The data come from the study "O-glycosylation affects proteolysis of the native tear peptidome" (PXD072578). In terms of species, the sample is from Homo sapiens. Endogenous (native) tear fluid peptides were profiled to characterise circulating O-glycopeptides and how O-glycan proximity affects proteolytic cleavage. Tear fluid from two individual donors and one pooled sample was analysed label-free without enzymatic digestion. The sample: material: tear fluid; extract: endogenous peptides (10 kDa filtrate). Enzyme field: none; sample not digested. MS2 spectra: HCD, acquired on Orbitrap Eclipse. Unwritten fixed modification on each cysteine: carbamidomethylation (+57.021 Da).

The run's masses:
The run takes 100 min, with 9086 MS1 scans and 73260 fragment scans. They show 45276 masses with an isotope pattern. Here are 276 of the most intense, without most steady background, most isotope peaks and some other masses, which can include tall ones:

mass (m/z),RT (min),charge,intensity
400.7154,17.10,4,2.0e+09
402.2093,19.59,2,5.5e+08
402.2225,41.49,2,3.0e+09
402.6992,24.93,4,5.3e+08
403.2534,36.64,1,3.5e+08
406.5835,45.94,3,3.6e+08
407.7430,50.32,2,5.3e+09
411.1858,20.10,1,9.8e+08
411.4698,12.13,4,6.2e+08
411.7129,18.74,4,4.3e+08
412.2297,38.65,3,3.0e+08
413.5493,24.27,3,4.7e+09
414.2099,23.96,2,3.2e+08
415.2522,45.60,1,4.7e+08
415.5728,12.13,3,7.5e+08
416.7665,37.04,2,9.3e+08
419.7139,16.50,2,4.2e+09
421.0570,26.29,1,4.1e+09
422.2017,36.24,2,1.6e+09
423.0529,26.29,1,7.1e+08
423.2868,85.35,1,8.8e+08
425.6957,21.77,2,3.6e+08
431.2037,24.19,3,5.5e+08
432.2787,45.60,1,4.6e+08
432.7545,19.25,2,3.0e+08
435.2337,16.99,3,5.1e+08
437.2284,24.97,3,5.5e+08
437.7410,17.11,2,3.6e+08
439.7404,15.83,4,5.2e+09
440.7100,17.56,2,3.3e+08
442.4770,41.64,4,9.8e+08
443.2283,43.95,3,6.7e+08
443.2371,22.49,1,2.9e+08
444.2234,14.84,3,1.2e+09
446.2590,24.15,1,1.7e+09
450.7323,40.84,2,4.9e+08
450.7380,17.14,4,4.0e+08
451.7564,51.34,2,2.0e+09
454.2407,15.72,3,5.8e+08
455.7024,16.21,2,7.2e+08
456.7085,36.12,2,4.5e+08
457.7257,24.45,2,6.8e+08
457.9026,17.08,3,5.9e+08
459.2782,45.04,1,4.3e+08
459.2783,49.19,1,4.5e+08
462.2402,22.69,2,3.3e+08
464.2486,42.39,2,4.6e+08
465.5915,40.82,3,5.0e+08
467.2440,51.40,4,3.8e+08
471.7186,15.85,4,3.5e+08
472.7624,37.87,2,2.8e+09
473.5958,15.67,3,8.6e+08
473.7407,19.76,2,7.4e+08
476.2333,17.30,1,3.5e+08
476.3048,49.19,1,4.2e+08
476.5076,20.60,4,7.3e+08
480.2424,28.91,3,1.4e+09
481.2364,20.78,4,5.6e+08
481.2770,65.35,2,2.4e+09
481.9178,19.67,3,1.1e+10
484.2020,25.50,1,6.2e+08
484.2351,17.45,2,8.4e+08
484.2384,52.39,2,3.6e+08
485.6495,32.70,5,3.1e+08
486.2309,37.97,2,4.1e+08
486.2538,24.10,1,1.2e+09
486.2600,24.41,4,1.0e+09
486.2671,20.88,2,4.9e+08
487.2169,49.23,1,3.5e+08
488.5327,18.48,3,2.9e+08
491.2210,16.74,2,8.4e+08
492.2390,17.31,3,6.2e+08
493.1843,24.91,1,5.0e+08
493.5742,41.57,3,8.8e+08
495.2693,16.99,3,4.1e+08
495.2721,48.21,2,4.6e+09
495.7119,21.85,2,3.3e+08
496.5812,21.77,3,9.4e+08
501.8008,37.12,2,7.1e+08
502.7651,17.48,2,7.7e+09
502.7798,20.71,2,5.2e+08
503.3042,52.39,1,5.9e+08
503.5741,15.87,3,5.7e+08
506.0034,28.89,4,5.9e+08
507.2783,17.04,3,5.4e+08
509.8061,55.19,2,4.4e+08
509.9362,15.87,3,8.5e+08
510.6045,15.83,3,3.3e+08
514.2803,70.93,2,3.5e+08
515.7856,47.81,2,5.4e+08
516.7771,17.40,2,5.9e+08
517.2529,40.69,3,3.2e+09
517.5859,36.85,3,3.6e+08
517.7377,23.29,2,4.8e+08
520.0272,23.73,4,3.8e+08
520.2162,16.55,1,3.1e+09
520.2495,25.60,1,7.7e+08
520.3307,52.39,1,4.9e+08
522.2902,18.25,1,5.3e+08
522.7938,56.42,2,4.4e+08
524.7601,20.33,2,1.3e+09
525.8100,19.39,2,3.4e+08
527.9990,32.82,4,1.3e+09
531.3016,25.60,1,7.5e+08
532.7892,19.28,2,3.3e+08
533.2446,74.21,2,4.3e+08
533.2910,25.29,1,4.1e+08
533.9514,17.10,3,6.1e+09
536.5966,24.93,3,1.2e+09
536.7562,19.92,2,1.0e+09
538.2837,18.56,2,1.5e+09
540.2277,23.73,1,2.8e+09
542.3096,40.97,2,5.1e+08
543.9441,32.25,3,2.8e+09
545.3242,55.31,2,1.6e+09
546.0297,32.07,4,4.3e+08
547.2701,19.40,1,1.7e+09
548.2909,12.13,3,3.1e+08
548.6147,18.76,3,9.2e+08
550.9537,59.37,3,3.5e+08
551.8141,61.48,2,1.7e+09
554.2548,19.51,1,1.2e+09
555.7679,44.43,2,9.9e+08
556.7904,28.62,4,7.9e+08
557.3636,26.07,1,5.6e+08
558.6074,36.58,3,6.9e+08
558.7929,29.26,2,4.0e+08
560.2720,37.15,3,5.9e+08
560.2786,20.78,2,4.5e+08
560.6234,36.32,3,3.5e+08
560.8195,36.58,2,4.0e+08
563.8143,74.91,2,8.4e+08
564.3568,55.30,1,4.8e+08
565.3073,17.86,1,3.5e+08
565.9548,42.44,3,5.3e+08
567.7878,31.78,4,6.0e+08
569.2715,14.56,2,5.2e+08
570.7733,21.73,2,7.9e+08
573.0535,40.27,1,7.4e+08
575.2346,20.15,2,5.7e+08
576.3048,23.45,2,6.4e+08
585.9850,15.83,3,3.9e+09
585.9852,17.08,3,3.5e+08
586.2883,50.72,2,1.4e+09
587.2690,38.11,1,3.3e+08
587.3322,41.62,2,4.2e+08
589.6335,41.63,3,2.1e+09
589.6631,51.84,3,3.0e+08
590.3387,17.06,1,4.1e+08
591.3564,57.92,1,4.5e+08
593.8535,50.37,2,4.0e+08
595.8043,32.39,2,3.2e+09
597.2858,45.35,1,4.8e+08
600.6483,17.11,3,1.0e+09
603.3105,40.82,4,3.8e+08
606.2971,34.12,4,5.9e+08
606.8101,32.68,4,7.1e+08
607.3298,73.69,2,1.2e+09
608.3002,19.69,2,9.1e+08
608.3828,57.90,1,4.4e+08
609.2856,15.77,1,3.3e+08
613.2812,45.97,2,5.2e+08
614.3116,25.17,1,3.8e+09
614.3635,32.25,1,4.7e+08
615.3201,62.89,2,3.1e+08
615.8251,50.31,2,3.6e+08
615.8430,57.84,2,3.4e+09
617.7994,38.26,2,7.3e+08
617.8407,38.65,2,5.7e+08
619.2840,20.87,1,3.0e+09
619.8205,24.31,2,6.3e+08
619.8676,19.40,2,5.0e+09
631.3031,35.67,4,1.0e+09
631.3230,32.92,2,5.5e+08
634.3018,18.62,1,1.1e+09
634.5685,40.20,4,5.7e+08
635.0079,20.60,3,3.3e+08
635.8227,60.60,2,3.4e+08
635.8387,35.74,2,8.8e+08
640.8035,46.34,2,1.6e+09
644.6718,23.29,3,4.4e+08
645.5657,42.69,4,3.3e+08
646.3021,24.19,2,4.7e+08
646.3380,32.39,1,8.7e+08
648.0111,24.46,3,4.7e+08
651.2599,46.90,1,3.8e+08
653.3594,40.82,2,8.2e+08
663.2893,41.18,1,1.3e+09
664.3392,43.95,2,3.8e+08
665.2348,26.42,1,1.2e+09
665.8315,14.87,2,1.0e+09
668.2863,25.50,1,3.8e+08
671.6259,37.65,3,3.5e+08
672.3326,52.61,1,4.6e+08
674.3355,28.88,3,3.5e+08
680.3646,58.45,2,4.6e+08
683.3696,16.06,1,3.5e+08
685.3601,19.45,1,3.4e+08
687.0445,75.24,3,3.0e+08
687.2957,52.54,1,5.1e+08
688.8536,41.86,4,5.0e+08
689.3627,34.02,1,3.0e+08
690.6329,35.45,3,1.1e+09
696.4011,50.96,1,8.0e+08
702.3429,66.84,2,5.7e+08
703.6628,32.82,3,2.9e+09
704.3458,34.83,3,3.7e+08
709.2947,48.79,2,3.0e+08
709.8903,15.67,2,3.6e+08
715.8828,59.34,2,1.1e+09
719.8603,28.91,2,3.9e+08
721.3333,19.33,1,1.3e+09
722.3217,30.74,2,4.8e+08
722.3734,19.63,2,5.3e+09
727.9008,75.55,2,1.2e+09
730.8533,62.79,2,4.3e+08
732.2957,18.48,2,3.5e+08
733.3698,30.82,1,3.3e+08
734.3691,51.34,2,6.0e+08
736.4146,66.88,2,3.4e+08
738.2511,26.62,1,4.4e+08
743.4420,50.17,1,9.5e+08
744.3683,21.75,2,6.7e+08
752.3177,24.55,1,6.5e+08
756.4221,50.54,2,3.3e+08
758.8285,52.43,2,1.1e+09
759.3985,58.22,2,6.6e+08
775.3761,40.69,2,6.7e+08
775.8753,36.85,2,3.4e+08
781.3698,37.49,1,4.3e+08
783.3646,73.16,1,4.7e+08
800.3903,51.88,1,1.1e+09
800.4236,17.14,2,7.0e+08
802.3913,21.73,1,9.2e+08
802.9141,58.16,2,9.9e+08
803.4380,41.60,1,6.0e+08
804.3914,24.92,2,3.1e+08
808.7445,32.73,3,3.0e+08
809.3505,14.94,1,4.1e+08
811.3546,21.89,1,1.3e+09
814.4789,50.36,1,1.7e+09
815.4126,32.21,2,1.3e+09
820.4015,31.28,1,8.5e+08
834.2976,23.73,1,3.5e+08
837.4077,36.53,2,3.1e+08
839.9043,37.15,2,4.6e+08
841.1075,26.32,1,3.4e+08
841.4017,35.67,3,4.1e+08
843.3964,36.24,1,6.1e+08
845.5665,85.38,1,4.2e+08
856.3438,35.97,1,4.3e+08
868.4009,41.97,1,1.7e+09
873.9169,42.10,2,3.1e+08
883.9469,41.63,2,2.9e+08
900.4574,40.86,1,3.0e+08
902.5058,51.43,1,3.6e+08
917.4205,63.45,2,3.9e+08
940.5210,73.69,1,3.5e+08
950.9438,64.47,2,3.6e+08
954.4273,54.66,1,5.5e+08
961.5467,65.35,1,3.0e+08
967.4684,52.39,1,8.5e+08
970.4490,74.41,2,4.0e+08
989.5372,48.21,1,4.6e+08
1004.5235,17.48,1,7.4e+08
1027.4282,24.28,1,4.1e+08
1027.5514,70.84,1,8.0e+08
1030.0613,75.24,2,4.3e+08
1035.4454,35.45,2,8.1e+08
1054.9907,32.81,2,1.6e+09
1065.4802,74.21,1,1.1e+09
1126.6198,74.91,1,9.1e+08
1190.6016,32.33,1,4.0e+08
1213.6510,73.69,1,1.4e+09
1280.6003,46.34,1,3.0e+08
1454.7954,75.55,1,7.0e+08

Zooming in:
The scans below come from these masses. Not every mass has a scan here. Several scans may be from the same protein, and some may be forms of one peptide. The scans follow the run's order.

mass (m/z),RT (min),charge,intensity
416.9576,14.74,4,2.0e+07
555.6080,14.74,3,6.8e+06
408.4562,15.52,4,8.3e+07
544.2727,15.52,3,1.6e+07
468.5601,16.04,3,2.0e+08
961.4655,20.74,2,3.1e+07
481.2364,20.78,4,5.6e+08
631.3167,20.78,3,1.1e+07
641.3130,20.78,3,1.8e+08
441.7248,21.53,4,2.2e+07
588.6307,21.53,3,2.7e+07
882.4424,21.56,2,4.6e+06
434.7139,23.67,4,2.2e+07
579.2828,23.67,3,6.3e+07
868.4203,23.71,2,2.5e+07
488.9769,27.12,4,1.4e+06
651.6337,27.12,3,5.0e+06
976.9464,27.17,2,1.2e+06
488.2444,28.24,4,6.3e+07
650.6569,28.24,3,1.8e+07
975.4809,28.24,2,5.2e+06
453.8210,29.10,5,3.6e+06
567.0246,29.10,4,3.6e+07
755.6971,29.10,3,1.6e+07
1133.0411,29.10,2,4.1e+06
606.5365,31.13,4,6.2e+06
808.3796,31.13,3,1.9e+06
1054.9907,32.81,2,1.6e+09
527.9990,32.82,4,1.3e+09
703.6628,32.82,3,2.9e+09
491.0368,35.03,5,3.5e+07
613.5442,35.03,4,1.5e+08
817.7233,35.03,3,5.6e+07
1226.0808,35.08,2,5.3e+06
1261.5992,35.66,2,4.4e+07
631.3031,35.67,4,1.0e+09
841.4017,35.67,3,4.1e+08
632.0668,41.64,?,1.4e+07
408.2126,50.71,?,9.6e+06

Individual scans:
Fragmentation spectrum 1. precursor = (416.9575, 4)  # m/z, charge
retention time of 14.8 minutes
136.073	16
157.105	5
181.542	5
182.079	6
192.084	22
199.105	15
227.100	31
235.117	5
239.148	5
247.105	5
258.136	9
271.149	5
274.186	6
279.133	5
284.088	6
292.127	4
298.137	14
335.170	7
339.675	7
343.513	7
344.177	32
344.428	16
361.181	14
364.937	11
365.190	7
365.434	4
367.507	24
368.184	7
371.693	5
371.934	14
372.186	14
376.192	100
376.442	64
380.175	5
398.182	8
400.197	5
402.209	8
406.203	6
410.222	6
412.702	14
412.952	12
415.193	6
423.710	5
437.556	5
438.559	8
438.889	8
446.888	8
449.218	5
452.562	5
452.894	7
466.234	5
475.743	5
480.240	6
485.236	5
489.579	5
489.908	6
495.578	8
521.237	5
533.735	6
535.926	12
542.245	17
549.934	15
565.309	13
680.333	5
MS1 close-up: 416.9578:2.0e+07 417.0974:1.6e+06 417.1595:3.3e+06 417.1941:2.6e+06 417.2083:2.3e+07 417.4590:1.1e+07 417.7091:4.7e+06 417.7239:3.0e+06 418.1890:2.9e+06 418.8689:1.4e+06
Ions assigned:
- y1 +Y, 182.079
- y3 +RQ, 466.234
- y4 +V, 565.309
- y5 +D, 680.333
- y7++ +NR, 475.743
- b2 +RN, 271.149
- b6++, 415.193
- b8+++ +RD, 367.507
- b10+++ +VR, 452.562
- y2-H2O, 292.127
- y3-NH3, 449.218
- b3-NH3, 410.222
- b8-NH3++, 542.245
- prec-NH3++++, 412.702
- immonium Y, 136.073
- prec-NH3++++ isotope, 412.952
- b10+++ isotope, 452.894
Interpretation: RNRCQNRDVRQY
Probability: 0.99
Other contenders: n/a
Protein: Lysozyme C (LYZ, P61626)

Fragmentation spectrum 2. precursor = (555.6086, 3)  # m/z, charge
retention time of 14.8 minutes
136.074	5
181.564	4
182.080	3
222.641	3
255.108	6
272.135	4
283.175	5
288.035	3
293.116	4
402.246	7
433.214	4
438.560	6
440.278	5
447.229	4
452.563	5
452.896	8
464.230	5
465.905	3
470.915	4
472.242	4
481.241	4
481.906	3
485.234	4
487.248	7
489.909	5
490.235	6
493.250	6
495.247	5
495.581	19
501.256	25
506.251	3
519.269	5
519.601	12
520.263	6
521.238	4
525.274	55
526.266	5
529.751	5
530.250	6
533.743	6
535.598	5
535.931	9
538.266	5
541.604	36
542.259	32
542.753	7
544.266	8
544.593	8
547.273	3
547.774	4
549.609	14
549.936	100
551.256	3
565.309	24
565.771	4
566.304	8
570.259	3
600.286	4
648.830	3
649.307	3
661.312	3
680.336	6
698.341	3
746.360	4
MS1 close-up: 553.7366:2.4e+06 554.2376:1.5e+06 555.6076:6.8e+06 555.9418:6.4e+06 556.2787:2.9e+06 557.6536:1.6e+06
The same neutral mass as scan 1, in a different charge state and at about the same time. Shared peaks include scan 1's y1, y4 and y5.
Ions assigned:
- y1 +Y, 182.080
- y4 +VRQ, 565.309
- y5 +D, 680.336
- b7++, 493.250
- b9++ +DV, 600.286
- y2-NH3, 293.116
- y11-NH3++, 746.360
- b4-NH3, 570.259
- prec-H2O+++, 549.609
- prec-NH3+++, 549.936
- immonium Y, 136.074
Interpretation: RNRCQNRDVRQY
Probability: 0.90
Other contenders: n/a
Protein: Lysozyme C (LYZ, P61626)

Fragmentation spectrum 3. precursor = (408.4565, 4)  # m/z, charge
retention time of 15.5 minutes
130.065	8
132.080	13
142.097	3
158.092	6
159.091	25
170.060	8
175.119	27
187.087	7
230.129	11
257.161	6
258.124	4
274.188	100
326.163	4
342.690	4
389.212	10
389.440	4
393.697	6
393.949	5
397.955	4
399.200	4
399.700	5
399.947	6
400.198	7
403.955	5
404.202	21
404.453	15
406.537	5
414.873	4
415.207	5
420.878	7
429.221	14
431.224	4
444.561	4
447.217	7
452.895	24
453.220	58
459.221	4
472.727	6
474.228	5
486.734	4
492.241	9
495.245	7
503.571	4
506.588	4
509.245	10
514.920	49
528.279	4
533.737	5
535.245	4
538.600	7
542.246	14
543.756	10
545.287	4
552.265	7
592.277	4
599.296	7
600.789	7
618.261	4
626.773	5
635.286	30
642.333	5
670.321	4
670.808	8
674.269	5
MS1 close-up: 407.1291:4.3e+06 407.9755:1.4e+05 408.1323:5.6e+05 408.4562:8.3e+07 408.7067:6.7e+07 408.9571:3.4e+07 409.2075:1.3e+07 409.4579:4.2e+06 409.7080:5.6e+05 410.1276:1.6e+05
Ions assigned:
- y1 +R, 175.119
- y2 +V, 274.188
- y3 +D, 389.212
- y7++, 474.228
- y9+++ +NR, 406.537
- b2 +AW, 258.124
- b5++ +RNR, 342.690
- b7++ +CQ, 486.734
- b8++ +N, 543.756
- b9+++ +R, 414.873
- b10+++ +D, 453.220
- y1-NH3, 158.092
- y2-NH3, 257.161
- y5-NH3, 642.333
- y9-NH3++, 600.789
- b8-NH3++, 535.245
- b10-H2O++, 670.321
- b10-NH3++, 670.808
- a2, 230.129
- prec-H2O++++, 403.955
- prec-NH3++++, 404.202
- immonium W, 159.091
- prec-NH3++++ isotope, 404.453
- b9+++ isotope, 415.207
Interpretation: AWRNRCQNRDVR
Probability: 0.99
Other contenders: n/a
Protein: Lysozyme C (LYZ, P61626)

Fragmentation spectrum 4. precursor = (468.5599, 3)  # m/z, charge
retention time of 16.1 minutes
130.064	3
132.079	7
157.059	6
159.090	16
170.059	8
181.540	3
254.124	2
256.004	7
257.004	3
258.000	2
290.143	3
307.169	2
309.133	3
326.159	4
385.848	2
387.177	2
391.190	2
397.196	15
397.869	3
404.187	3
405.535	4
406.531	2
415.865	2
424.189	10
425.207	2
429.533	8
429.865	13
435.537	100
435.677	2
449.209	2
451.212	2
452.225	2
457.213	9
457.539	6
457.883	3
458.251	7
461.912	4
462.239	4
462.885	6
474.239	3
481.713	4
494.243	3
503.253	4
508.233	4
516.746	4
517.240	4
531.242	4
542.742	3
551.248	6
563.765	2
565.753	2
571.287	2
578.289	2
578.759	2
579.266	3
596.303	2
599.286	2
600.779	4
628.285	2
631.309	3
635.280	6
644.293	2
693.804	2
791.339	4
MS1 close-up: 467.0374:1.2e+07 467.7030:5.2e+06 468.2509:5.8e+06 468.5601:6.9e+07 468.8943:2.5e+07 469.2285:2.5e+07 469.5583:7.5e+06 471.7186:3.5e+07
Ions assigned:
- y4, 503.253
- y5 +Q, 631.309
- y6 +C, 791.339
- y8++ +NR, 531.242
- y9+++ +R, 406.531
- b4++, 307.169
- b5++ +C, 387.177
- b6++ +Q, 451.212
- b7++ +N, 508.233
- y9-NH3++, 600.779
- b2-NH3, 326.159
- b4-NH3, 596.303
- b9-NH3++, 635.280
- prec-NH3+++, 462.885
- immonium W, 159.090
Interpretation: WRNRCQNRDV
Probability: 0.99
Other contenders: n/a
Protein: Lysozyme C (LYZ, P61626)

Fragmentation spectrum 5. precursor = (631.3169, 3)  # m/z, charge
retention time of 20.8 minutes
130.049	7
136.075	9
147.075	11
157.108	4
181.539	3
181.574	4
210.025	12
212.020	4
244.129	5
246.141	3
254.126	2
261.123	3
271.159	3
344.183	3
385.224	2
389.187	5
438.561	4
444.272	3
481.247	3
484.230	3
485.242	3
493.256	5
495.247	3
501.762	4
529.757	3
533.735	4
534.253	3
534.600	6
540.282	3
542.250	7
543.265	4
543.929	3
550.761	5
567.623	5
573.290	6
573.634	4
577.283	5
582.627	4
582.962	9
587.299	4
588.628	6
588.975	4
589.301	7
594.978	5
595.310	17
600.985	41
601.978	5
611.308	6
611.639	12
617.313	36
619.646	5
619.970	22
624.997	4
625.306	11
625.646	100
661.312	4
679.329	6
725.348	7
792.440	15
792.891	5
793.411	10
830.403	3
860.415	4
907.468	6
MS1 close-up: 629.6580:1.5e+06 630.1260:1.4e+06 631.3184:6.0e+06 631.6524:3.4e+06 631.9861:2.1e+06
Compared with scan 2, this peptide measures about 227.12 Da heavier. Recurring here: that scan's b7++. Shifted by that mass: scan 2's y4 to 792.440 (y6 here), y5 to 907.468 (y7 here).
Ions assigned:
- y1 +Q, 147.075
- y2 +V, 246.141
- y6, 792.440
- y7 +D, 907.468
- y9++ +NR, 589.301
- b7++, 493.256
- b8++ +D, 550.761
- y1-NH3, 130.049
- b2-NH3, 254.126
- b8-NH3++, 542.250
- prec-H2O+++, 625.306
- prec-NH3+++, 625.646
- immonium Y, 136.075
Interpretation: RNRCQNRDVRQYVQ
Probability: 0.90
Other contenders: n/a
Protein: Lysozyme C (LYZ, P61626)

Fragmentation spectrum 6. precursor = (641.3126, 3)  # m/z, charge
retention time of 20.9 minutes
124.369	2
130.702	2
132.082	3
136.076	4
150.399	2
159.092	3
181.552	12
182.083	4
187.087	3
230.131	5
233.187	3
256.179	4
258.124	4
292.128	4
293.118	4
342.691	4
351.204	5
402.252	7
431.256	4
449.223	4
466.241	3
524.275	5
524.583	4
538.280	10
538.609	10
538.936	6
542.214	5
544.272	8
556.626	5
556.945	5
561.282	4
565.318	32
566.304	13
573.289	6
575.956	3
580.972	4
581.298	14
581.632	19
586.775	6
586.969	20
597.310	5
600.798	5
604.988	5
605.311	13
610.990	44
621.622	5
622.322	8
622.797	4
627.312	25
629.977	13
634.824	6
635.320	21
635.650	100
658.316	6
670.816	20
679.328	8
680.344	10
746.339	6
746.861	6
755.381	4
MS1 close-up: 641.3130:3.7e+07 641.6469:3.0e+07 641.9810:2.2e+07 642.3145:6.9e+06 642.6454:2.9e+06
Relative to scan 2, the neutral mass is about 257.11 Da heavier. Shared peaks include that scan's y1, y4 and y5.
Ions assigned:
- y1 +Y, 182.083
- y3 +RQ, 466.241
- y4 +V, 565.318
- y5 +D, 680.344
- b2 +AW, 258.124
- b5++ +RNR, 342.691
- b10++, 679.328
- y2-NH3, 293.118
- y3-NH3, 449.223
- y11-NH3++, 746.339
- b10-NH3++, 670.816
- a2, 230.131
- prec-H2O+++, 635.320
- prec-NH3+++, 635.650
- immonium Y, 136.076
- immonium W, 159.092
Interpretation: AWRNRCQNRDVRQY
Probability: 0.90
Other contenders: n/a
Protein: Lysozyme C (LYZ, P61626)

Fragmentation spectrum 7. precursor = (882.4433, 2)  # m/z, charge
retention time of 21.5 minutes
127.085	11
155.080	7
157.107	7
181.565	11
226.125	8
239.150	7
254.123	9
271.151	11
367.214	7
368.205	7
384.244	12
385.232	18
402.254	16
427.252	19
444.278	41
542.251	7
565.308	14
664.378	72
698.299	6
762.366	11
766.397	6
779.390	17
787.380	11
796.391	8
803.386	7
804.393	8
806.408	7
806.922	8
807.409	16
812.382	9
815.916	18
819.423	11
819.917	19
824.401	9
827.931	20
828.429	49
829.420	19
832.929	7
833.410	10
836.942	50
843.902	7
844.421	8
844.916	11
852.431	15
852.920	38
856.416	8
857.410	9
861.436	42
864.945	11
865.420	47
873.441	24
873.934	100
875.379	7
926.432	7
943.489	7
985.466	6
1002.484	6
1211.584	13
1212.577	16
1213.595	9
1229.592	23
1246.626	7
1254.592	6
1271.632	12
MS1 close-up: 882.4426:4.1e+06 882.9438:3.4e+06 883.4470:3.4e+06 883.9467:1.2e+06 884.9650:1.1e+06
Compared with scan 1, this peptide measures about 99.07 Da heavier. Shared peaks include scan 1's b2. Moved by the same mass: that scan's y3 to 565.308 (y4 here), y4 to 664.378 (y5 here).
Ions assigned:
- y4, 565.308
- y5 +V, 664.378
- y12++, 804.393
- b2 +RN, 271.151
- b3 +R, 427.252
- b2-NH3, 254.123
- b8-NH3++, 542.251
- prec-H2O++, 873.441
- prec-NH3++, 873.934
Interpretation: RNRCQNRDVRQYV
Probability: 0.99
Other contenders: n/a
Protein: Lysozyme C (LYZ, P61626)

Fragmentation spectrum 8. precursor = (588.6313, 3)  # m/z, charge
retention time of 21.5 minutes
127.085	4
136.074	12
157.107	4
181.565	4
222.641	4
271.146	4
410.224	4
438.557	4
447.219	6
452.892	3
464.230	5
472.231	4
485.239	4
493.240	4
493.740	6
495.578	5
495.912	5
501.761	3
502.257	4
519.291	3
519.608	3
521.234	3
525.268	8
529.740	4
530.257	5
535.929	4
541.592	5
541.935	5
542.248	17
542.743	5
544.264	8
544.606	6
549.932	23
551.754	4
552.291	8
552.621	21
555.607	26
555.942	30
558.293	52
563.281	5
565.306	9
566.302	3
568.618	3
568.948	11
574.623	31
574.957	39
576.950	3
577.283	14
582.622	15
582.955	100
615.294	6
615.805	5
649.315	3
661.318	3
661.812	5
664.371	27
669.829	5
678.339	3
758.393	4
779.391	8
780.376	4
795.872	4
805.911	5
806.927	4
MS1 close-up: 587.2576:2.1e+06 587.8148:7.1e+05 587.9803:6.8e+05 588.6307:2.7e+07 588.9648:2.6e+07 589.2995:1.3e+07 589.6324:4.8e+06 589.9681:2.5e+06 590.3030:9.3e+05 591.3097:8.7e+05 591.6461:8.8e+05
Same neutral mass as scan 7, in a different charge state and at about the same time. Shared peaks include scan 7's b2, y4 and y5.
Ions assigned:
- y4, 565.306
- y5 +V, 664.371
- y6 +D, 779.391
- y8++ +NR, 525.268
- b2 +RN, 271.146
- b7++, 493.240
- b10++ +DVR, 678.339
- y12-NH3++, 795.872
- b3-NH3, 410.224
- b8-NH3++, 542.248
- b10-NH3++, 669.829
- prec-H2O+++, 582.622
- prec-NH3+++, 582.955
- int. NRDV, 485.239
- immonium Y, 136.074
Interpretation: RNRCQNRDVRQYV
Probability: 0.99
Other contenders: n/a
Protein: Lysozyme C (LYZ, P61626)

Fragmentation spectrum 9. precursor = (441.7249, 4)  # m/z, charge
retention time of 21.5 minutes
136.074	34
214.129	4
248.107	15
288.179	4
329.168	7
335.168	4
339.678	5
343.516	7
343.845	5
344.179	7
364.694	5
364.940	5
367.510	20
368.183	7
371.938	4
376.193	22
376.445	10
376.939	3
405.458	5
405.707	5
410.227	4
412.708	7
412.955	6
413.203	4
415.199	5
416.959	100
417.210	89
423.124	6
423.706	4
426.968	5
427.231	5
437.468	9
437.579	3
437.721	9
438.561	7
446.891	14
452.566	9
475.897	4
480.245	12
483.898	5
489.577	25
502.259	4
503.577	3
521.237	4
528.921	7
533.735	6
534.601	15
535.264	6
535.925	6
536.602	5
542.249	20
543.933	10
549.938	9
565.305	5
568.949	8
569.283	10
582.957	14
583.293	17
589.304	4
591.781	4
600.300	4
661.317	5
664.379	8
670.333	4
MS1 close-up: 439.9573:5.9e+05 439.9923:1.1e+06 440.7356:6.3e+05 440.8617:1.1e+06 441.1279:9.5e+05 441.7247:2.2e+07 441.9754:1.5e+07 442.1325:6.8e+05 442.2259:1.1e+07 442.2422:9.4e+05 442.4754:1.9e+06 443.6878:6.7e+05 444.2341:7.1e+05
Against scan 1, the neutral mass is about 99.07 Da heavier. Recurring here: scan 1's b6++, b8+++ and b10+++. Shifted by that mass: scan 1's y3 to 565.305 (y4 here), y4 to 664.379 (y5 here).
Ions assigned:
- y4, 565.305
- y5 +V, 664.379
- y9++, 589.304
- y10++++ +C, 335.168
- y12+++ +NR, 536.602
- b3++ +RNR, 214.129
- b6++ +CQN, 415.199
- b7+++ +R, 329.168
- b8+++ +D, 367.510
- b9++ +V, 600.300
- b10+++ +R, 452.566
- b3-NH3, 410.227
- b4-H2O, 569.283
- b8-NH3++, 542.249
- b9-NH3++, 591.781
- prec-NH3++++, 437.468
- immonium Y, 136.074
- prec-NH3++++ isotope, 437.721
Interpretation: RNRCQNRDVRQYV
Probability: 0.99
Other contenders: n/a
Protein: Lysozyme C (LYZ, P61626)

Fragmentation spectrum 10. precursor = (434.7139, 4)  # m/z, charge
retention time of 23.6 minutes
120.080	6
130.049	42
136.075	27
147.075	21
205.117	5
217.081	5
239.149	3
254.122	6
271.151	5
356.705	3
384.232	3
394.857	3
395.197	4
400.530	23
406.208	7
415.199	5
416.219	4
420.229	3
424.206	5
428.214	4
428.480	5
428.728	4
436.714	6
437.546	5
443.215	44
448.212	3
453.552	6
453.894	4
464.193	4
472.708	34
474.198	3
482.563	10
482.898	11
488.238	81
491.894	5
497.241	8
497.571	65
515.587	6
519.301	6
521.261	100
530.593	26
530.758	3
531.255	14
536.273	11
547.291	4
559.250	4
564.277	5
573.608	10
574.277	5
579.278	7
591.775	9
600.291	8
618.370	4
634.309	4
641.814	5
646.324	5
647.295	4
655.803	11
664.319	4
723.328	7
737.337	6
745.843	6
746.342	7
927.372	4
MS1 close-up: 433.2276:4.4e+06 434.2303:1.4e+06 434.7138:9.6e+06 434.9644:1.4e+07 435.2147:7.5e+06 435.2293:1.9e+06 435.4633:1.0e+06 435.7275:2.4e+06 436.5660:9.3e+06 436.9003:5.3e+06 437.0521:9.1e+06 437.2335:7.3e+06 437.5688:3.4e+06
Compared with scan 5, this peptide measures about 156.10 Da lighter. The peaks in common include that scan's y1. Moved by the same mass, divided by the ion's charge: scan 5's b7++ to 415.199 (b6++ here), b8++ to 472.708 (b7++ here).
Ions assigned:
- y1 +Q, 147.075
- b2 +NR, 271.151
- b6++, 415.199
- b7++ +D, 472.708
- b9++ +VR, 600.291
- b9+++, 400.530
- b10++ +Q, 664.319
- b10+++, 443.215
- b11++ +Y, 745.843
- b11+++, 497.571
- b12+++ +V, 530.593
- y1-NH3, 130.049
- b2-NH3, 254.122
- b7-NH3, 927.372
- b7-NH3++, 464.193
- b9-NH3++, 591.775
- b10-NH3++, 655.803
- b11-NH3++, 737.337
- prec+++, 579.278
- int. VRQ, 384.232
- immonium Y, 136.075
- b11++ isotope, 746.342
Interpretation: NRCQNRDVRQYVQ
Probability: 0.99
Other contenders: n/a
Protein: Lysozyme C (LYZ, P61626)

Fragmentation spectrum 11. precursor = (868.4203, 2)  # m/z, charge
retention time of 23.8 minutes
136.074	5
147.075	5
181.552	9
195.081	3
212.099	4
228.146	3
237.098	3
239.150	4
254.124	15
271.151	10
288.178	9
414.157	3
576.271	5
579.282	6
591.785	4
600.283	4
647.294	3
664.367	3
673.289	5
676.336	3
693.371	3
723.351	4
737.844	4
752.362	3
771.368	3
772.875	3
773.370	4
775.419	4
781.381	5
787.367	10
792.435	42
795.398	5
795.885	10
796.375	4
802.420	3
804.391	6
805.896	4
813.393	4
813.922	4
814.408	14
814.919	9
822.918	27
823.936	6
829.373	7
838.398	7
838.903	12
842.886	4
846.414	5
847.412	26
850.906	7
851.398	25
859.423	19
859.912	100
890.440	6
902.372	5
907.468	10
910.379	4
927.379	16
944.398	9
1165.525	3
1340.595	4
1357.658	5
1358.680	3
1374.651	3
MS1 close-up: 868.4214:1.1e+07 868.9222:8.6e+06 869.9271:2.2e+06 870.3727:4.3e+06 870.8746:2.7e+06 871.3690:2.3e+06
The same neutral mass as scan 10, at another charge and at about the same time. Recurring here: scan 10's b2, b9++ and y1.
Ions assigned:
- y1 +Q, 147.075
- y5, 693.371
- y6 +V, 792.435
- y7 +D, 907.468
- b2 +NR, 271.151
- b5 +CQN, 673.289
- b6 +R, 829.373
- b7 +D, 944.398
- b9++ +VR, 600.283
- b12++ +QYV, 795.398
- y5-NH3, 676.336
- y6-NH3, 775.419
- y7-NH3, 890.440
- b2-NH3, 254.124
- b3-NH3, 414.157
- b7-NH3, 927.379
- b9-NH3++, 591.785
- prec-H2O++, 859.423
- prec-NH3++, 859.912
- immonium Y, 136.074
Interpretation: NRCQNRDVRQYVQ
Probability: 0.99
Other contenders: n/a
Protein: Lysozyme C (LYZ, P61626)

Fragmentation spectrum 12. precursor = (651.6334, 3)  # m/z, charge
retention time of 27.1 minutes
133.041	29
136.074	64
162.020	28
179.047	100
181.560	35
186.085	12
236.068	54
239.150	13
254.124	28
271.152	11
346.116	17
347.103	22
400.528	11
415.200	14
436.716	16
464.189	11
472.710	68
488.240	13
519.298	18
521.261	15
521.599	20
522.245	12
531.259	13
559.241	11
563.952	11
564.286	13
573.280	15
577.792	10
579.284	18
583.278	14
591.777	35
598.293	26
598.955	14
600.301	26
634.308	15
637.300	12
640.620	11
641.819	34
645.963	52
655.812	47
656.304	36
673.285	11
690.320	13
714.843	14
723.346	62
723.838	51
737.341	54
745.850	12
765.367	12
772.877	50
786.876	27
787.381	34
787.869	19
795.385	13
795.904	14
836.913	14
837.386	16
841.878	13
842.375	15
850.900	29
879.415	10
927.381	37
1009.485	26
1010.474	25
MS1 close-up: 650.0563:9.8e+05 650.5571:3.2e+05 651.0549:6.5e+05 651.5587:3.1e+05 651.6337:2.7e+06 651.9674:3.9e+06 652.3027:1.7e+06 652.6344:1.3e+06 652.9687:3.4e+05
Compared with scan 10, this peptide measures about 217.05 Da heavier. The peaks in common include that scan's b2, b6++, b7++, b9++ and b11++.
Ions assigned:
- y1 +C, 179.047
- y2 +G, 236.068
- y8, 1009.485
- y13++, 841.878
- b2 +NR, 271.152
- b4 +CQ, 559.241
- b5 +N, 673.285
- b6++ +R, 415.200
- b7++ +D, 472.710
- b8++ +V, 522.245
- b9++ +R, 600.301
- b11++ +QY, 745.850
- b12++ +V, 795.385
- y3-H2O, 346.116
- y3-NH3, 347.103
- b2-NH3, 254.124
- b7-NH3, 927.381
- b7-NH3++, 464.189
- b9-NH3++, 591.777
- b10-NH3++, 655.812
- b11-NH3++, 737.341
- b12-NH3++, 786.876
- b13-NH3++, 850.900
- b14-NH3++, 879.415
- prec-NH3+++, 645.963
- int. QG, 186.085
- immonium C(cam), 133.041
- immonium Y, 136.074
- b12-NH3++ isotope, 787.381
- y13++ isotope, 842.375
Interpretation: NRCQNRDVRQYVQGC
Probability: 0.99
Other contenders: n/a
Protein: Lysozyme C (LYZ, P61626)

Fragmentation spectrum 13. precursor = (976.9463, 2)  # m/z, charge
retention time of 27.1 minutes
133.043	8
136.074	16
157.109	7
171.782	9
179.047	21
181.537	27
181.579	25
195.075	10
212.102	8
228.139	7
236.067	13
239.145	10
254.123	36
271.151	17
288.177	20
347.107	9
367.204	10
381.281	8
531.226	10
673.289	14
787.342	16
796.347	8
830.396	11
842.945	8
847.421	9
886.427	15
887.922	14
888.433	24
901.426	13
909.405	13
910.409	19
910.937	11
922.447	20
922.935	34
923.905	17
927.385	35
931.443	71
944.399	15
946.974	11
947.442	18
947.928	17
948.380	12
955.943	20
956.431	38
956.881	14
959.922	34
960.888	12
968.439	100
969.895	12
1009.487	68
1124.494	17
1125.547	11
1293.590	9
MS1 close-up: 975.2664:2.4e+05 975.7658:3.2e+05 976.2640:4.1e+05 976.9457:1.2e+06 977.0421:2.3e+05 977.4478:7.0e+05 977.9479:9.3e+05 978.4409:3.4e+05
Same neutral mass as scan 12, at another charge and at about the same time. Recurring here: that scan's b2, b5, y1, y2 and y8.
Ions assigned:
- y1 +C, 179.047
- y2 +G, 236.067
- y7, 910.409
- y8 +V, 1009.487
- y9 +D, 1124.494
- b2 +NR, 271.151
- b5 +CQN, 673.289
- b7 +RD, 944.399
- b14++, 887.922
- y3-NH3, 347.107
- b2-NH3, 254.123
- b7-NH3, 927.385
- prec-NH3++, 968.439
- immonium C(cam), 133.043
- immonium Y, 136.074
Interpretation: NRCQNRDVRQYVQGC
Probability: 0.99
Other contenders: n/a
Protein: Lysozyme C (LYZ, P61626)

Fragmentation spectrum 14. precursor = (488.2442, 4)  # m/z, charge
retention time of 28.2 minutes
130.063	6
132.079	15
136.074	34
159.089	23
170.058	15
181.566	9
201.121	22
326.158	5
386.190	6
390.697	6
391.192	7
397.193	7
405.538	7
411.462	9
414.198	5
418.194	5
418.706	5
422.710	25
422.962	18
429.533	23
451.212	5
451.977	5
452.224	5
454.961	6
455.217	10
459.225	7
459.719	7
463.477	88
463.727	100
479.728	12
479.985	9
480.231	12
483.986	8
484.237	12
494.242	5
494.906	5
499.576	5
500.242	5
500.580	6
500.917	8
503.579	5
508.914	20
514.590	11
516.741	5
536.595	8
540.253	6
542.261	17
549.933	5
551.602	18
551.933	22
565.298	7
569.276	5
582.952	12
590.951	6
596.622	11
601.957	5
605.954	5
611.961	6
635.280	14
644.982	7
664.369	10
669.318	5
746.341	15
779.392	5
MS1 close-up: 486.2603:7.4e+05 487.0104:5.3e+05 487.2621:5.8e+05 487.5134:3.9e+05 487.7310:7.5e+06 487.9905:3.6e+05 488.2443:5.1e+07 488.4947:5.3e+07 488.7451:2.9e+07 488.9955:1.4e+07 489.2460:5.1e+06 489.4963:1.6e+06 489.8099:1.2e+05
Compared with scan 8, the neutral mass is about 186.08 Da heavier. Recurring here: scan 8's y4, y5 and y6.
Ions assigned:
- y4, 565.298
- y5 +V, 664.369
- y6 +D, 779.392
- y10++, 669.318
- y12+++ +NR, 536.595
- b6++, 451.212
- b8+++ +NR, 391.192
- b9+++ +D, 429.533
- b11+++ +VR, 514.590
- b2-NH3, 326.158
- b9-NH3++, 635.280
- prec-NH3++++, 483.986
- immonium Y, 136.074
- immonium W, 159.089
- prec-NH3++++ isotope, 484.237
Interpretation: WRNRCQNRDVRQYV
Probability: 0.99
Other contenders: n/a
Protein: Lysozyme C (LYZ, P61626)

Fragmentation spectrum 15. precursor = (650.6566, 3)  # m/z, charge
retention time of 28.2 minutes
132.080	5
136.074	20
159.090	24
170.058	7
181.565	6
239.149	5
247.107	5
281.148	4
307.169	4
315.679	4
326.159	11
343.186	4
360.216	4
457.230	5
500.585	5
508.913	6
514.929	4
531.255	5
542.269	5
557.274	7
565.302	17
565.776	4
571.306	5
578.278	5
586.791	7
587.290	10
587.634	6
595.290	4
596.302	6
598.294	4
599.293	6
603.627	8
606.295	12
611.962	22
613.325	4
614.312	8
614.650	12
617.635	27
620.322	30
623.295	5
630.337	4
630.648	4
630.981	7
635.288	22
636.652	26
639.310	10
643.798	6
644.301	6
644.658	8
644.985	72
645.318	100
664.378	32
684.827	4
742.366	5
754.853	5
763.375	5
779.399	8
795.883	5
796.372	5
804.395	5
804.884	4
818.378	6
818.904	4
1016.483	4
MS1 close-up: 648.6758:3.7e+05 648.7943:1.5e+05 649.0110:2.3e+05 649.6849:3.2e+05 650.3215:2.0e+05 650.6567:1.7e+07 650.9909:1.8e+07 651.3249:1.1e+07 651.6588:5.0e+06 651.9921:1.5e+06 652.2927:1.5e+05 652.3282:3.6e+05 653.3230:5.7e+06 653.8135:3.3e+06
Same neutral mass as scan 14, in a different charge state and at about the same time. Shared peaks include scan 14's y4, y5 and y6.
Ions assigned:
- y2 +YV, 281.148
- y4 +RQ, 565.302
- y5 +V, 664.378
- y6 +D, 779.399
- y12++, 804.395
- b2 +WR, 343.186
- b3 +N, 457.230
- b4 +R, 613.325
- b4++, 307.169
- b9++, 643.798
- y12-NH3++, 795.883
- b2-NH3, 326.159
- b4-NH3, 596.302
- b9-NH3++, 635.288
- b10-NH3++, 684.827
- prec-H2O+++, 644.658
- prec-NH3+++, 644.985
- immonium Y, 136.074
- immonium W, 159.090
- b9++ isotope, 644.301
- prec-NH3+++ isotope, 645.318
Interpretation: WRNRCQNRDVRQYV
Probability: 0.99
Other contenders: n/a
Protein: Lysozyme C (LYZ, P61626)

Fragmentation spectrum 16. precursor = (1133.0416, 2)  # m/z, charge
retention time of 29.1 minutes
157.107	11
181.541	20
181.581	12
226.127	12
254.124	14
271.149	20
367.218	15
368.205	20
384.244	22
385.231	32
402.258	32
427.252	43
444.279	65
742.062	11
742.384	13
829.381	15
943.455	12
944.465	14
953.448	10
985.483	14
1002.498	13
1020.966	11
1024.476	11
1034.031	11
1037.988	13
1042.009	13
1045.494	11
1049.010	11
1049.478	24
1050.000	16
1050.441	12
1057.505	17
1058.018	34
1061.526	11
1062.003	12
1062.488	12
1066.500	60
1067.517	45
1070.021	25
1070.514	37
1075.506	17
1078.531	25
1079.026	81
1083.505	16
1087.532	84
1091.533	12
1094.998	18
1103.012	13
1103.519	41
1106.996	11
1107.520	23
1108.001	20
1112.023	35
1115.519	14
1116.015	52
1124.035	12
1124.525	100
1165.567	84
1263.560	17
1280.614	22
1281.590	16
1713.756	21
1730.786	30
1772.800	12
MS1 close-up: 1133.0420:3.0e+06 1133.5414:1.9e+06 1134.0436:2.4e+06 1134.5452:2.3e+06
Compared with scan 8, the neutral mass is about 501.20 Da heavier. Shared peaks include that scan's b2. Shifted by that mass: that scan's y4 to 1066.500 (y9 here), y5 to 1165.567 (y10 here), y6 to 1280.614 (y11 here).
Ions assigned:
- y9, 1066.500
- y10 +V, 1165.567
- y11 +D, 1280.614
- b2 +RN, 271.149
- b3 +R, 427.252
- b6 +CQN, 829.381
- b7 +R, 985.483
- b11++, 742.384
- y9-NH3, 1049.478
- y11-NH3, 1263.560
- b2-NH3, 254.124
- b8-NH3, 1083.505
- prec-H2O++, 1124.035
- prec-NH3++, 1124.525
Interpretation: RNRCQNRDVRQYVQGCGV
Probability: 0.90
Other contenders: n/a
Protein: Lysozyme C (LYZ, P61626)

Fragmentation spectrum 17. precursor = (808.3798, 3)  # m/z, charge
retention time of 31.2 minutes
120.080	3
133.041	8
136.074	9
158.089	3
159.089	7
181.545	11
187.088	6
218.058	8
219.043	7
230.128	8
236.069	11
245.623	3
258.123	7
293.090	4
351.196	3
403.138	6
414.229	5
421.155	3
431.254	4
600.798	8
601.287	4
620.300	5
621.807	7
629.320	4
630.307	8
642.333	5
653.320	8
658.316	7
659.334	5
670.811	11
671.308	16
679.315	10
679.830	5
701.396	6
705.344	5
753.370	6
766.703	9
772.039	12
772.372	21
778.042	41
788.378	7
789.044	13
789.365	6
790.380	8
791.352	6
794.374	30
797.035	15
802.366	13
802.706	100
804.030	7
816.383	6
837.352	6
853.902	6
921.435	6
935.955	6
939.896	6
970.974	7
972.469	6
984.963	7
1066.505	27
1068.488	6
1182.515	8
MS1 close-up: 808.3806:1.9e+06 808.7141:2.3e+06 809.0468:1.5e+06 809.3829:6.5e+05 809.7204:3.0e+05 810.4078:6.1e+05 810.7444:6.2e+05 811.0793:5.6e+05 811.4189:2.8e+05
Against scan 6, the neutral mass is about 501.20 Da heavier. Recurring here: scan 6's b2 and b10++. Shifted by that mass: scan 6's y4 to 1066.505 (y9 here).
Ions assigned:
- y2 +CG, 236.069
- y3 +G, 293.090
- y4 +Q, 421.155
- y9, 1066.505
- y13++, 790.380
- b2 +AW, 258.123
- b3 +R, 414.229
- b7, 972.469
- b9++ +NR, 621.807
- b10++ +D, 679.315
- y2-H2O, 218.058
- y4-H2O, 403.138
- b8-H2O, 1068.488
- b10-NH3++, 670.811
- a2, 230.128
- prec-H2O+++, 802.366
- prec-NH3+++, 802.706
- immonium Y, 136.074
- immonium W, 159.089
- b10-NH3++ isotope, 671.308
Interpretation: AWRNRCQNRDVRQYVQGCG
Probability: 0.99
Other contenders: n/a
Protein: Lysozyme C (LYZ, P61626)

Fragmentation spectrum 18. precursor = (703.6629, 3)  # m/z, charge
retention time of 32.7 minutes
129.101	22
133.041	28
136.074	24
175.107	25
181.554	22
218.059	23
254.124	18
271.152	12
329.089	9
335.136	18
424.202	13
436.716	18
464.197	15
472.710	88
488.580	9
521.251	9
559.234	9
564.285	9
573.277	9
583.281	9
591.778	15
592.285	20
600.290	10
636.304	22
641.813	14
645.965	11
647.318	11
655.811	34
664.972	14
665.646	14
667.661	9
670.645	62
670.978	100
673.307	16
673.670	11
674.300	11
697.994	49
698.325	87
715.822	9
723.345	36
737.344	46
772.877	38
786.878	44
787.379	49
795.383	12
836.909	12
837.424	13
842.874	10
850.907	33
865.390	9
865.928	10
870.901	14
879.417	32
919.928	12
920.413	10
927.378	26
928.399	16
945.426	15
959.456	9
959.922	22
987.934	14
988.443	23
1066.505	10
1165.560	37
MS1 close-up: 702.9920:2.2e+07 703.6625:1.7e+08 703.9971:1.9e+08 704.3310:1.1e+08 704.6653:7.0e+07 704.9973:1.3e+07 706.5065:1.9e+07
Against scan 12, the neutral mass is about 156.09 Da heavier. Recurring here: scan 12's b2, b4, b7++, b9++ and b12++. Moved by the same mass, divided by the ion's charge: scan 12's y1 to 335.136 (y3 here), y8 to 1165.560 (y10 here), y13++ to 919.928 (y15++ here).
Ions assigned:
- y2 +GV, 175.107
- y3 +C, 335.136
- y9, 1066.505
- y10 +V, 1165.560
- y10++, 583.281
- y15++, 919.928
- y16+++ +R, 665.646
- b2 +NR, 271.152
- b4 +CQ, 559.234
- b7++ +NRD, 472.710
- b9++ +VR, 600.290
- b12++ +QYV, 795.383
- b2-NH3, 254.124
- b7-NH3, 927.378
- b7-NH3++, 464.197
- b9-NH3++, 591.778
- b10-NH3++, 655.811
- b11-NH3++, 737.344
- b12-NH3++, 786.878
- b13-NH3++, 850.907
- b14-NH3++, 879.417
- b16-NH3++, 987.934
- prec-NH3+++, 697.994
- immonium C(cam), 133.041
- immonium Y, 136.074
- prec-NH3+++ isotope, 698.325
- b12-NH3++ isotope, 787.379
- b16-NH3++ isotope, 988.443
Interpretation: NRCQNRDVRQYVQGCGV
Probability: 0.99
Other contenders: n/a
Protein: Lysozyme C (LYZ, P61626)

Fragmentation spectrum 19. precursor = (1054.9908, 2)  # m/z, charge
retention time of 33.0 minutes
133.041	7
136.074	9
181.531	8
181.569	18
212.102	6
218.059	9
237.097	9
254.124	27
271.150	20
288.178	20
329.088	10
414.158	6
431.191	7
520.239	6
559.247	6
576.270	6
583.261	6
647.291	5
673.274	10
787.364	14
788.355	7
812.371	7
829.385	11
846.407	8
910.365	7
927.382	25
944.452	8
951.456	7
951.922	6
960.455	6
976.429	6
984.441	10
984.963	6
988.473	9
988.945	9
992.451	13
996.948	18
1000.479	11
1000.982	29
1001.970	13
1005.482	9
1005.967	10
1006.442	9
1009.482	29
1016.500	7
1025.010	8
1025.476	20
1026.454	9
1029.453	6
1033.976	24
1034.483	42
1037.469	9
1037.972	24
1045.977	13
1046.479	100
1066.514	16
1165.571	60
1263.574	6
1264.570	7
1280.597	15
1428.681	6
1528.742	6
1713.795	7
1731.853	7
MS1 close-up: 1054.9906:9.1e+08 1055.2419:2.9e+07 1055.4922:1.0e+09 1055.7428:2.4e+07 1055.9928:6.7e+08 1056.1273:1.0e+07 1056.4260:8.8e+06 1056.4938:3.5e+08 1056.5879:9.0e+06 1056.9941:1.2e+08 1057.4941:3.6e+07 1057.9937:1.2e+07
The same neutral mass as scan 18, at another charge and at about the same time. Recurring here: that scan's b2, b4, y9 and y10.
Ions assigned:
- y9, 1066.514
- y10 +V, 1165.571
- y11 +D, 1280.597
- b2 +NR, 271.150
- b4 +CQ, 559.247
- b5 +N, 673.274
- b6 +R, 829.385
- y11-NH3, 1263.574
- y16-H2O++, 988.945
- b2-NH3, 254.124
- b3-NH3, 414.158
- b6-NH3, 812.371
- b7-NH3, 927.382
- b8-H2O, 1025.476
- b8-NH3, 1026.454
- prec-H2O++, 1045.977
- prec-NH3++, 1046.479
- int. GC, 218.059
- immonium C(cam), 133.041
- immonium Y, 136.074
- y11-NH3 isotope, 1264.570
Interpretation: NRCQNRDVRQYVQGCGV
Probability: 0.90
Other contenders: n/a
Protein: Lysozyme C (LYZ, P61626)

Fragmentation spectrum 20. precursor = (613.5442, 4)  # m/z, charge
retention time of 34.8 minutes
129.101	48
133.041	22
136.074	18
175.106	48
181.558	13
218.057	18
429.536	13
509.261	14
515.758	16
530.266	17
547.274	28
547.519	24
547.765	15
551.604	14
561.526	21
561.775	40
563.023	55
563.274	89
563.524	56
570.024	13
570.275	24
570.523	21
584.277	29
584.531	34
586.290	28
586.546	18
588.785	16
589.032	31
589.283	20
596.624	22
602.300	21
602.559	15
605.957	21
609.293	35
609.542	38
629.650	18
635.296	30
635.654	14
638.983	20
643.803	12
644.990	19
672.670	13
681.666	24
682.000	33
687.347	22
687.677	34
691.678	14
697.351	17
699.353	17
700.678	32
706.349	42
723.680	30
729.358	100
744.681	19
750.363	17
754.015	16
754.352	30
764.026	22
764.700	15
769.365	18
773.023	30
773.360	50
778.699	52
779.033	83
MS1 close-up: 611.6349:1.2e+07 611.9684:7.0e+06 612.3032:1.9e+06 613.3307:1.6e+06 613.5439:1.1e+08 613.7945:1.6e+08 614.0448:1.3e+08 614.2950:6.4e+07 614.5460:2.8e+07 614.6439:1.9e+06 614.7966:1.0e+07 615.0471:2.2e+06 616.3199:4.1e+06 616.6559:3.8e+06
Ions assigned:
- y2 +GV, 175.106
- b5, 773.360
- b8++ +QNR, 586.290
- b9++ +D, 643.803
- b9+++, 429.536
- b15+++, 687.347
- b16+++ +G, 706.349
- b18+++ +CG, 778.699
- b9-NH3++, 635.296
- prec-NH3++++, 609.293
- immonium C(cam), 133.041
- immonium Y, 136.074
- prec-NH3++++ isotope, 609.542
- b15+++ isotope, 687.677
- b18+++ isotope, 779.033
Interpretation: WRNRCQNRDVRQYVQGCGV
Probability: 0.90
Other contenders: n/a
Protein: Lysozyme C (LYZ, P61626)

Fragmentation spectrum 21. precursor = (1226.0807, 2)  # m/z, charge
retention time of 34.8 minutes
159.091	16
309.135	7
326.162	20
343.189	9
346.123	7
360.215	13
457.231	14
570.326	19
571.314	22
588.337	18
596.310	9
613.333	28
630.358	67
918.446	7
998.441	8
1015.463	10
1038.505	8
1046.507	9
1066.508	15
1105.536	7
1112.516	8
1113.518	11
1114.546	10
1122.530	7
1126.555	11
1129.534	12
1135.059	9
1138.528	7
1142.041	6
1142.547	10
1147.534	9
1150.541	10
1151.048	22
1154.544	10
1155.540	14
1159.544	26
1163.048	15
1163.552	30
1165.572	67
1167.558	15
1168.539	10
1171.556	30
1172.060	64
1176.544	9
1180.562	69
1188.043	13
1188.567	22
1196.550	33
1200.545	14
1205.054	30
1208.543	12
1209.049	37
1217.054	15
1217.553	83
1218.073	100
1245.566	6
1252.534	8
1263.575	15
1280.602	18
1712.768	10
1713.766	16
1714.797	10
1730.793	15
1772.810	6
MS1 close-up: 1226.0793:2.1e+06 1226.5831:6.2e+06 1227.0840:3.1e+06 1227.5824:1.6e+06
Compared with scan 16, the neutral mass is about 186.08 Da heavier. Recurring here: scan 16's y9, y10 and y11. Shifted by that mass: that scan's b2 to 457.231 (b3 here), b3 to 613.333 (b4 here), b6 to 1015.463 (b7 here), b7 to 1171.556 (b8 here).
Ions assigned:
- y9, 1066.508
- y10 +V, 1165.572
- y11 +D, 1280.602
- b2 +WR, 343.189
- b3 +N, 457.231
- b4 +R, 613.333
- b7 +CQN, 1015.463
- b8 +R, 1171.556
- b18++, 1167.558
- y11-NH3, 1263.575
- b2-NH3, 326.162
- b4-NH3, 596.310
- b7-NH3, 998.441
- b8-NH3, 1154.544
- prec-NH3++, 1217.553
- immonium W, 159.091
- b8-NH3 isotope, 1155.540
Interpretation: WRNRCQNRDVRQYVQGCGV
Probability: 0.90
Other contenders: n/a
Protein: Lysozyme C (LYZ, P61626)

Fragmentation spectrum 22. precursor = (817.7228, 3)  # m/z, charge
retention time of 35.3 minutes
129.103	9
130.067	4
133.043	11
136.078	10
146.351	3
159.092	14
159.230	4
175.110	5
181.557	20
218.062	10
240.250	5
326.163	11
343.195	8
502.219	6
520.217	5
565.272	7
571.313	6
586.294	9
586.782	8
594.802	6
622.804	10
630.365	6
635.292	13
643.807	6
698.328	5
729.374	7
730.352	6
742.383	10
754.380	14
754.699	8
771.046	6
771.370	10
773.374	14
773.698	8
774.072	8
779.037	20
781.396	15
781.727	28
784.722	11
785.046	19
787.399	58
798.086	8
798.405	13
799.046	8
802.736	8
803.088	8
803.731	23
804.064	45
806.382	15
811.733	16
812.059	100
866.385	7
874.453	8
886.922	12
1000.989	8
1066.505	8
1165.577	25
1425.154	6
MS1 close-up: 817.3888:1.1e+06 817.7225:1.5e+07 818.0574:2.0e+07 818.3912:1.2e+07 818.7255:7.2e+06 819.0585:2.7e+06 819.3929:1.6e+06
Same neutral mass as scan 20, at another charge. The peaks in common include scan 20's b5, b8++, b9++ and y2.
Ions assigned:
- y2 +GV, 175.110
- y5 +QGC, 520.217
- y9, 1066.505
- y10 +V, 1165.577
- b5, 773.374
- b8++ +QNR, 586.294
- b9++ +D, 643.807
- b11++ +VR, 771.370
- b2-NH3, 326.163
- b9-NH3++, 635.292
- prec-H2O+++, 811.733
- prec-NH3+++, 812.059
- immonium C(cam), 133.043
- immonium Y, 136.078
- immonium W, 159.092
Interpretation: WRNRCQNRDVRQYVQGCGV
Probability: 0.90
Other contenders: n/a
Protein: Lysozyme C (LYZ, P61626)

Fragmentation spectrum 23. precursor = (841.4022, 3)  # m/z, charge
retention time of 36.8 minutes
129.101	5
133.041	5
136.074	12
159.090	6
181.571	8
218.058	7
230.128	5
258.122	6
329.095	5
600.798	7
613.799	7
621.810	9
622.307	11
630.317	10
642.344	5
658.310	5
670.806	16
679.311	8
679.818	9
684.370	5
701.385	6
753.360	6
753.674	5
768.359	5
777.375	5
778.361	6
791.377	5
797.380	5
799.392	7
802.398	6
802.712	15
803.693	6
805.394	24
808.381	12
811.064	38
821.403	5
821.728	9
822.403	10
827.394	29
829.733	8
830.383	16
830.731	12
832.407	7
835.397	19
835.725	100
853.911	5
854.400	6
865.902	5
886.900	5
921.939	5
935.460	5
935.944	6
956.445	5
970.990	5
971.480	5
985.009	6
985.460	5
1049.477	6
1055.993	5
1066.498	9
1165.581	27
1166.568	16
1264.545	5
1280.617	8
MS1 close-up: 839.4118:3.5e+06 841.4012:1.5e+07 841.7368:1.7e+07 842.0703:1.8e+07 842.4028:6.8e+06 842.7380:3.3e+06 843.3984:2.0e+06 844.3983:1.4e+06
Against scan 21, the neutral mass is about 71.04 Da heavier. Shared peaks include scan 21's y9, y10 and y11. Moved by the same mass: that scan's b4 to 684.370 (b5 here).
Ions assigned:
- y9, 1066.498
- y10 +V, 1165.581
- y11 +D, 1280.617
- b2 +AW, 258.122
- b5 +RNR, 684.370
- b9++, 621.810
- b10++ +D, 679.311
- y9-NH3, 1049.477
- b10-NH3++, 670.806
- a2, 230.128
- prec-H2O+++, 835.397
- prec-NH3+++, 835.725
- immonium Y, 136.074
- immonium W, 159.090
- b9++ isotope, 622.307
- b10++ isotope, 679.818
Interpretation: AWRNRCQNRDVRQYVQGCGV
Probability: 0.90
Other contenders: n/a
Protein: Lysozyme C (LYZ, P61626)

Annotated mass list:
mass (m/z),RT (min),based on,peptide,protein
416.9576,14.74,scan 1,RNRCQNRDVRQY,LYZ
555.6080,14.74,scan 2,RNRCQNRDVRQY,LYZ
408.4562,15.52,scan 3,AWRNRCQNRDVR,LYZ
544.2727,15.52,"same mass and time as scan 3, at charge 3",AWRNRCQNRDVR,LYZ
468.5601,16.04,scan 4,WRNRCQNRDV,LYZ
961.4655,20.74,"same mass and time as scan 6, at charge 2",AWRNRCQNRDVRQY,LYZ
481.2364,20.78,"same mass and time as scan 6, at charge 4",AWRNRCQNRDVRQY,LYZ
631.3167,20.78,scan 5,RNRCQNRDVRQYVQ,LYZ
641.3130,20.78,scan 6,AWRNRCQNRDVRQY,LYZ
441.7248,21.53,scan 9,RNRCQNRDVRQYV,LYZ
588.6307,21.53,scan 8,RNRCQNRDVRQYV,LYZ
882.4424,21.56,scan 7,RNRCQNRDVRQYV,LYZ
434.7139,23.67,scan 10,NRCQNRDVRQYVQ,LYZ
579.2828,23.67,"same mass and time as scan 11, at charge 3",NRCQNRDVRQYVQ,LYZ
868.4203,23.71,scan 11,NRCQNRDVRQYVQ,LYZ
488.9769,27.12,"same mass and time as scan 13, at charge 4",NRCQNRDVRQYVQGC,LYZ
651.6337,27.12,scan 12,NRCQNRDVRQYVQGC,LYZ
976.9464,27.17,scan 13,NRCQNRDVRQYVQGC,LYZ
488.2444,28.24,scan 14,WRNRCQNRDVRQYV,LYZ
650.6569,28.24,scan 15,WRNRCQNRDVRQYV,LYZ
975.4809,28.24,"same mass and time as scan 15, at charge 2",WRNRCQNRDVRQYV,LYZ
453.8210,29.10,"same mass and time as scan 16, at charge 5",RNRCQNRDVRQYVQGCGV,LYZ
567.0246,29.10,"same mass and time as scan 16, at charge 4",RNRCQNRDVRQYVQGCGV,LYZ
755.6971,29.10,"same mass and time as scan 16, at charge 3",RNRCQNRDVRQYVQGCGV,LYZ
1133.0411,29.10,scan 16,RNRCQNRDVRQYVQGCGV,LYZ
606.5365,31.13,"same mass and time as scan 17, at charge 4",AWRNRCQNRDVRQYVQGCG,LYZ
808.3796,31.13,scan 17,AWRNRCQNRDVRQYVQGCG,LYZ
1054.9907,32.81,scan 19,NRCQNRDVRQYVQGCGV,LYZ
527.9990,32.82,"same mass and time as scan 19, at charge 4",NRCQNRDVRQYVQGCGV,LYZ
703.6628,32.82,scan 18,NRCQNRDVRQYVQGCGV,LYZ
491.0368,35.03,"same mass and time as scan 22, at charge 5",WRNRCQNRDVRQYVQGCGV,LYZ
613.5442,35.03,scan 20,WRNRCQNRDVRQYVQGCGV,LYZ
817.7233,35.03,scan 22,WRNRCQNRDVRQYVQGCGV,LYZ
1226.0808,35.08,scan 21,WRNRCQNRDVRQYVQGCGV,LYZ
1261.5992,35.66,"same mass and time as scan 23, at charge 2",AWRNRCQNRDVRQYVQGCGV,LYZ
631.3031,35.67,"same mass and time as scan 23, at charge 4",AWRNRCQNRDVRQYVQGCGV,LYZ
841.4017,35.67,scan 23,AWRNRCQNRDVRQYVQGCGV,LYZ
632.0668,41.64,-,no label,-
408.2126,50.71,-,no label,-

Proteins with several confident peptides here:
- Scans 1, 2, 3, 4, 5, 6, 7, 8, 9, 10, 11, 12, 13, 14, 15, 16, 17, 18, 19, 20, 21, 22 and 23: 14 peptides of Lysozyme C (LYZ, P61626). These scans cover residues 129-148 of its 148 residues.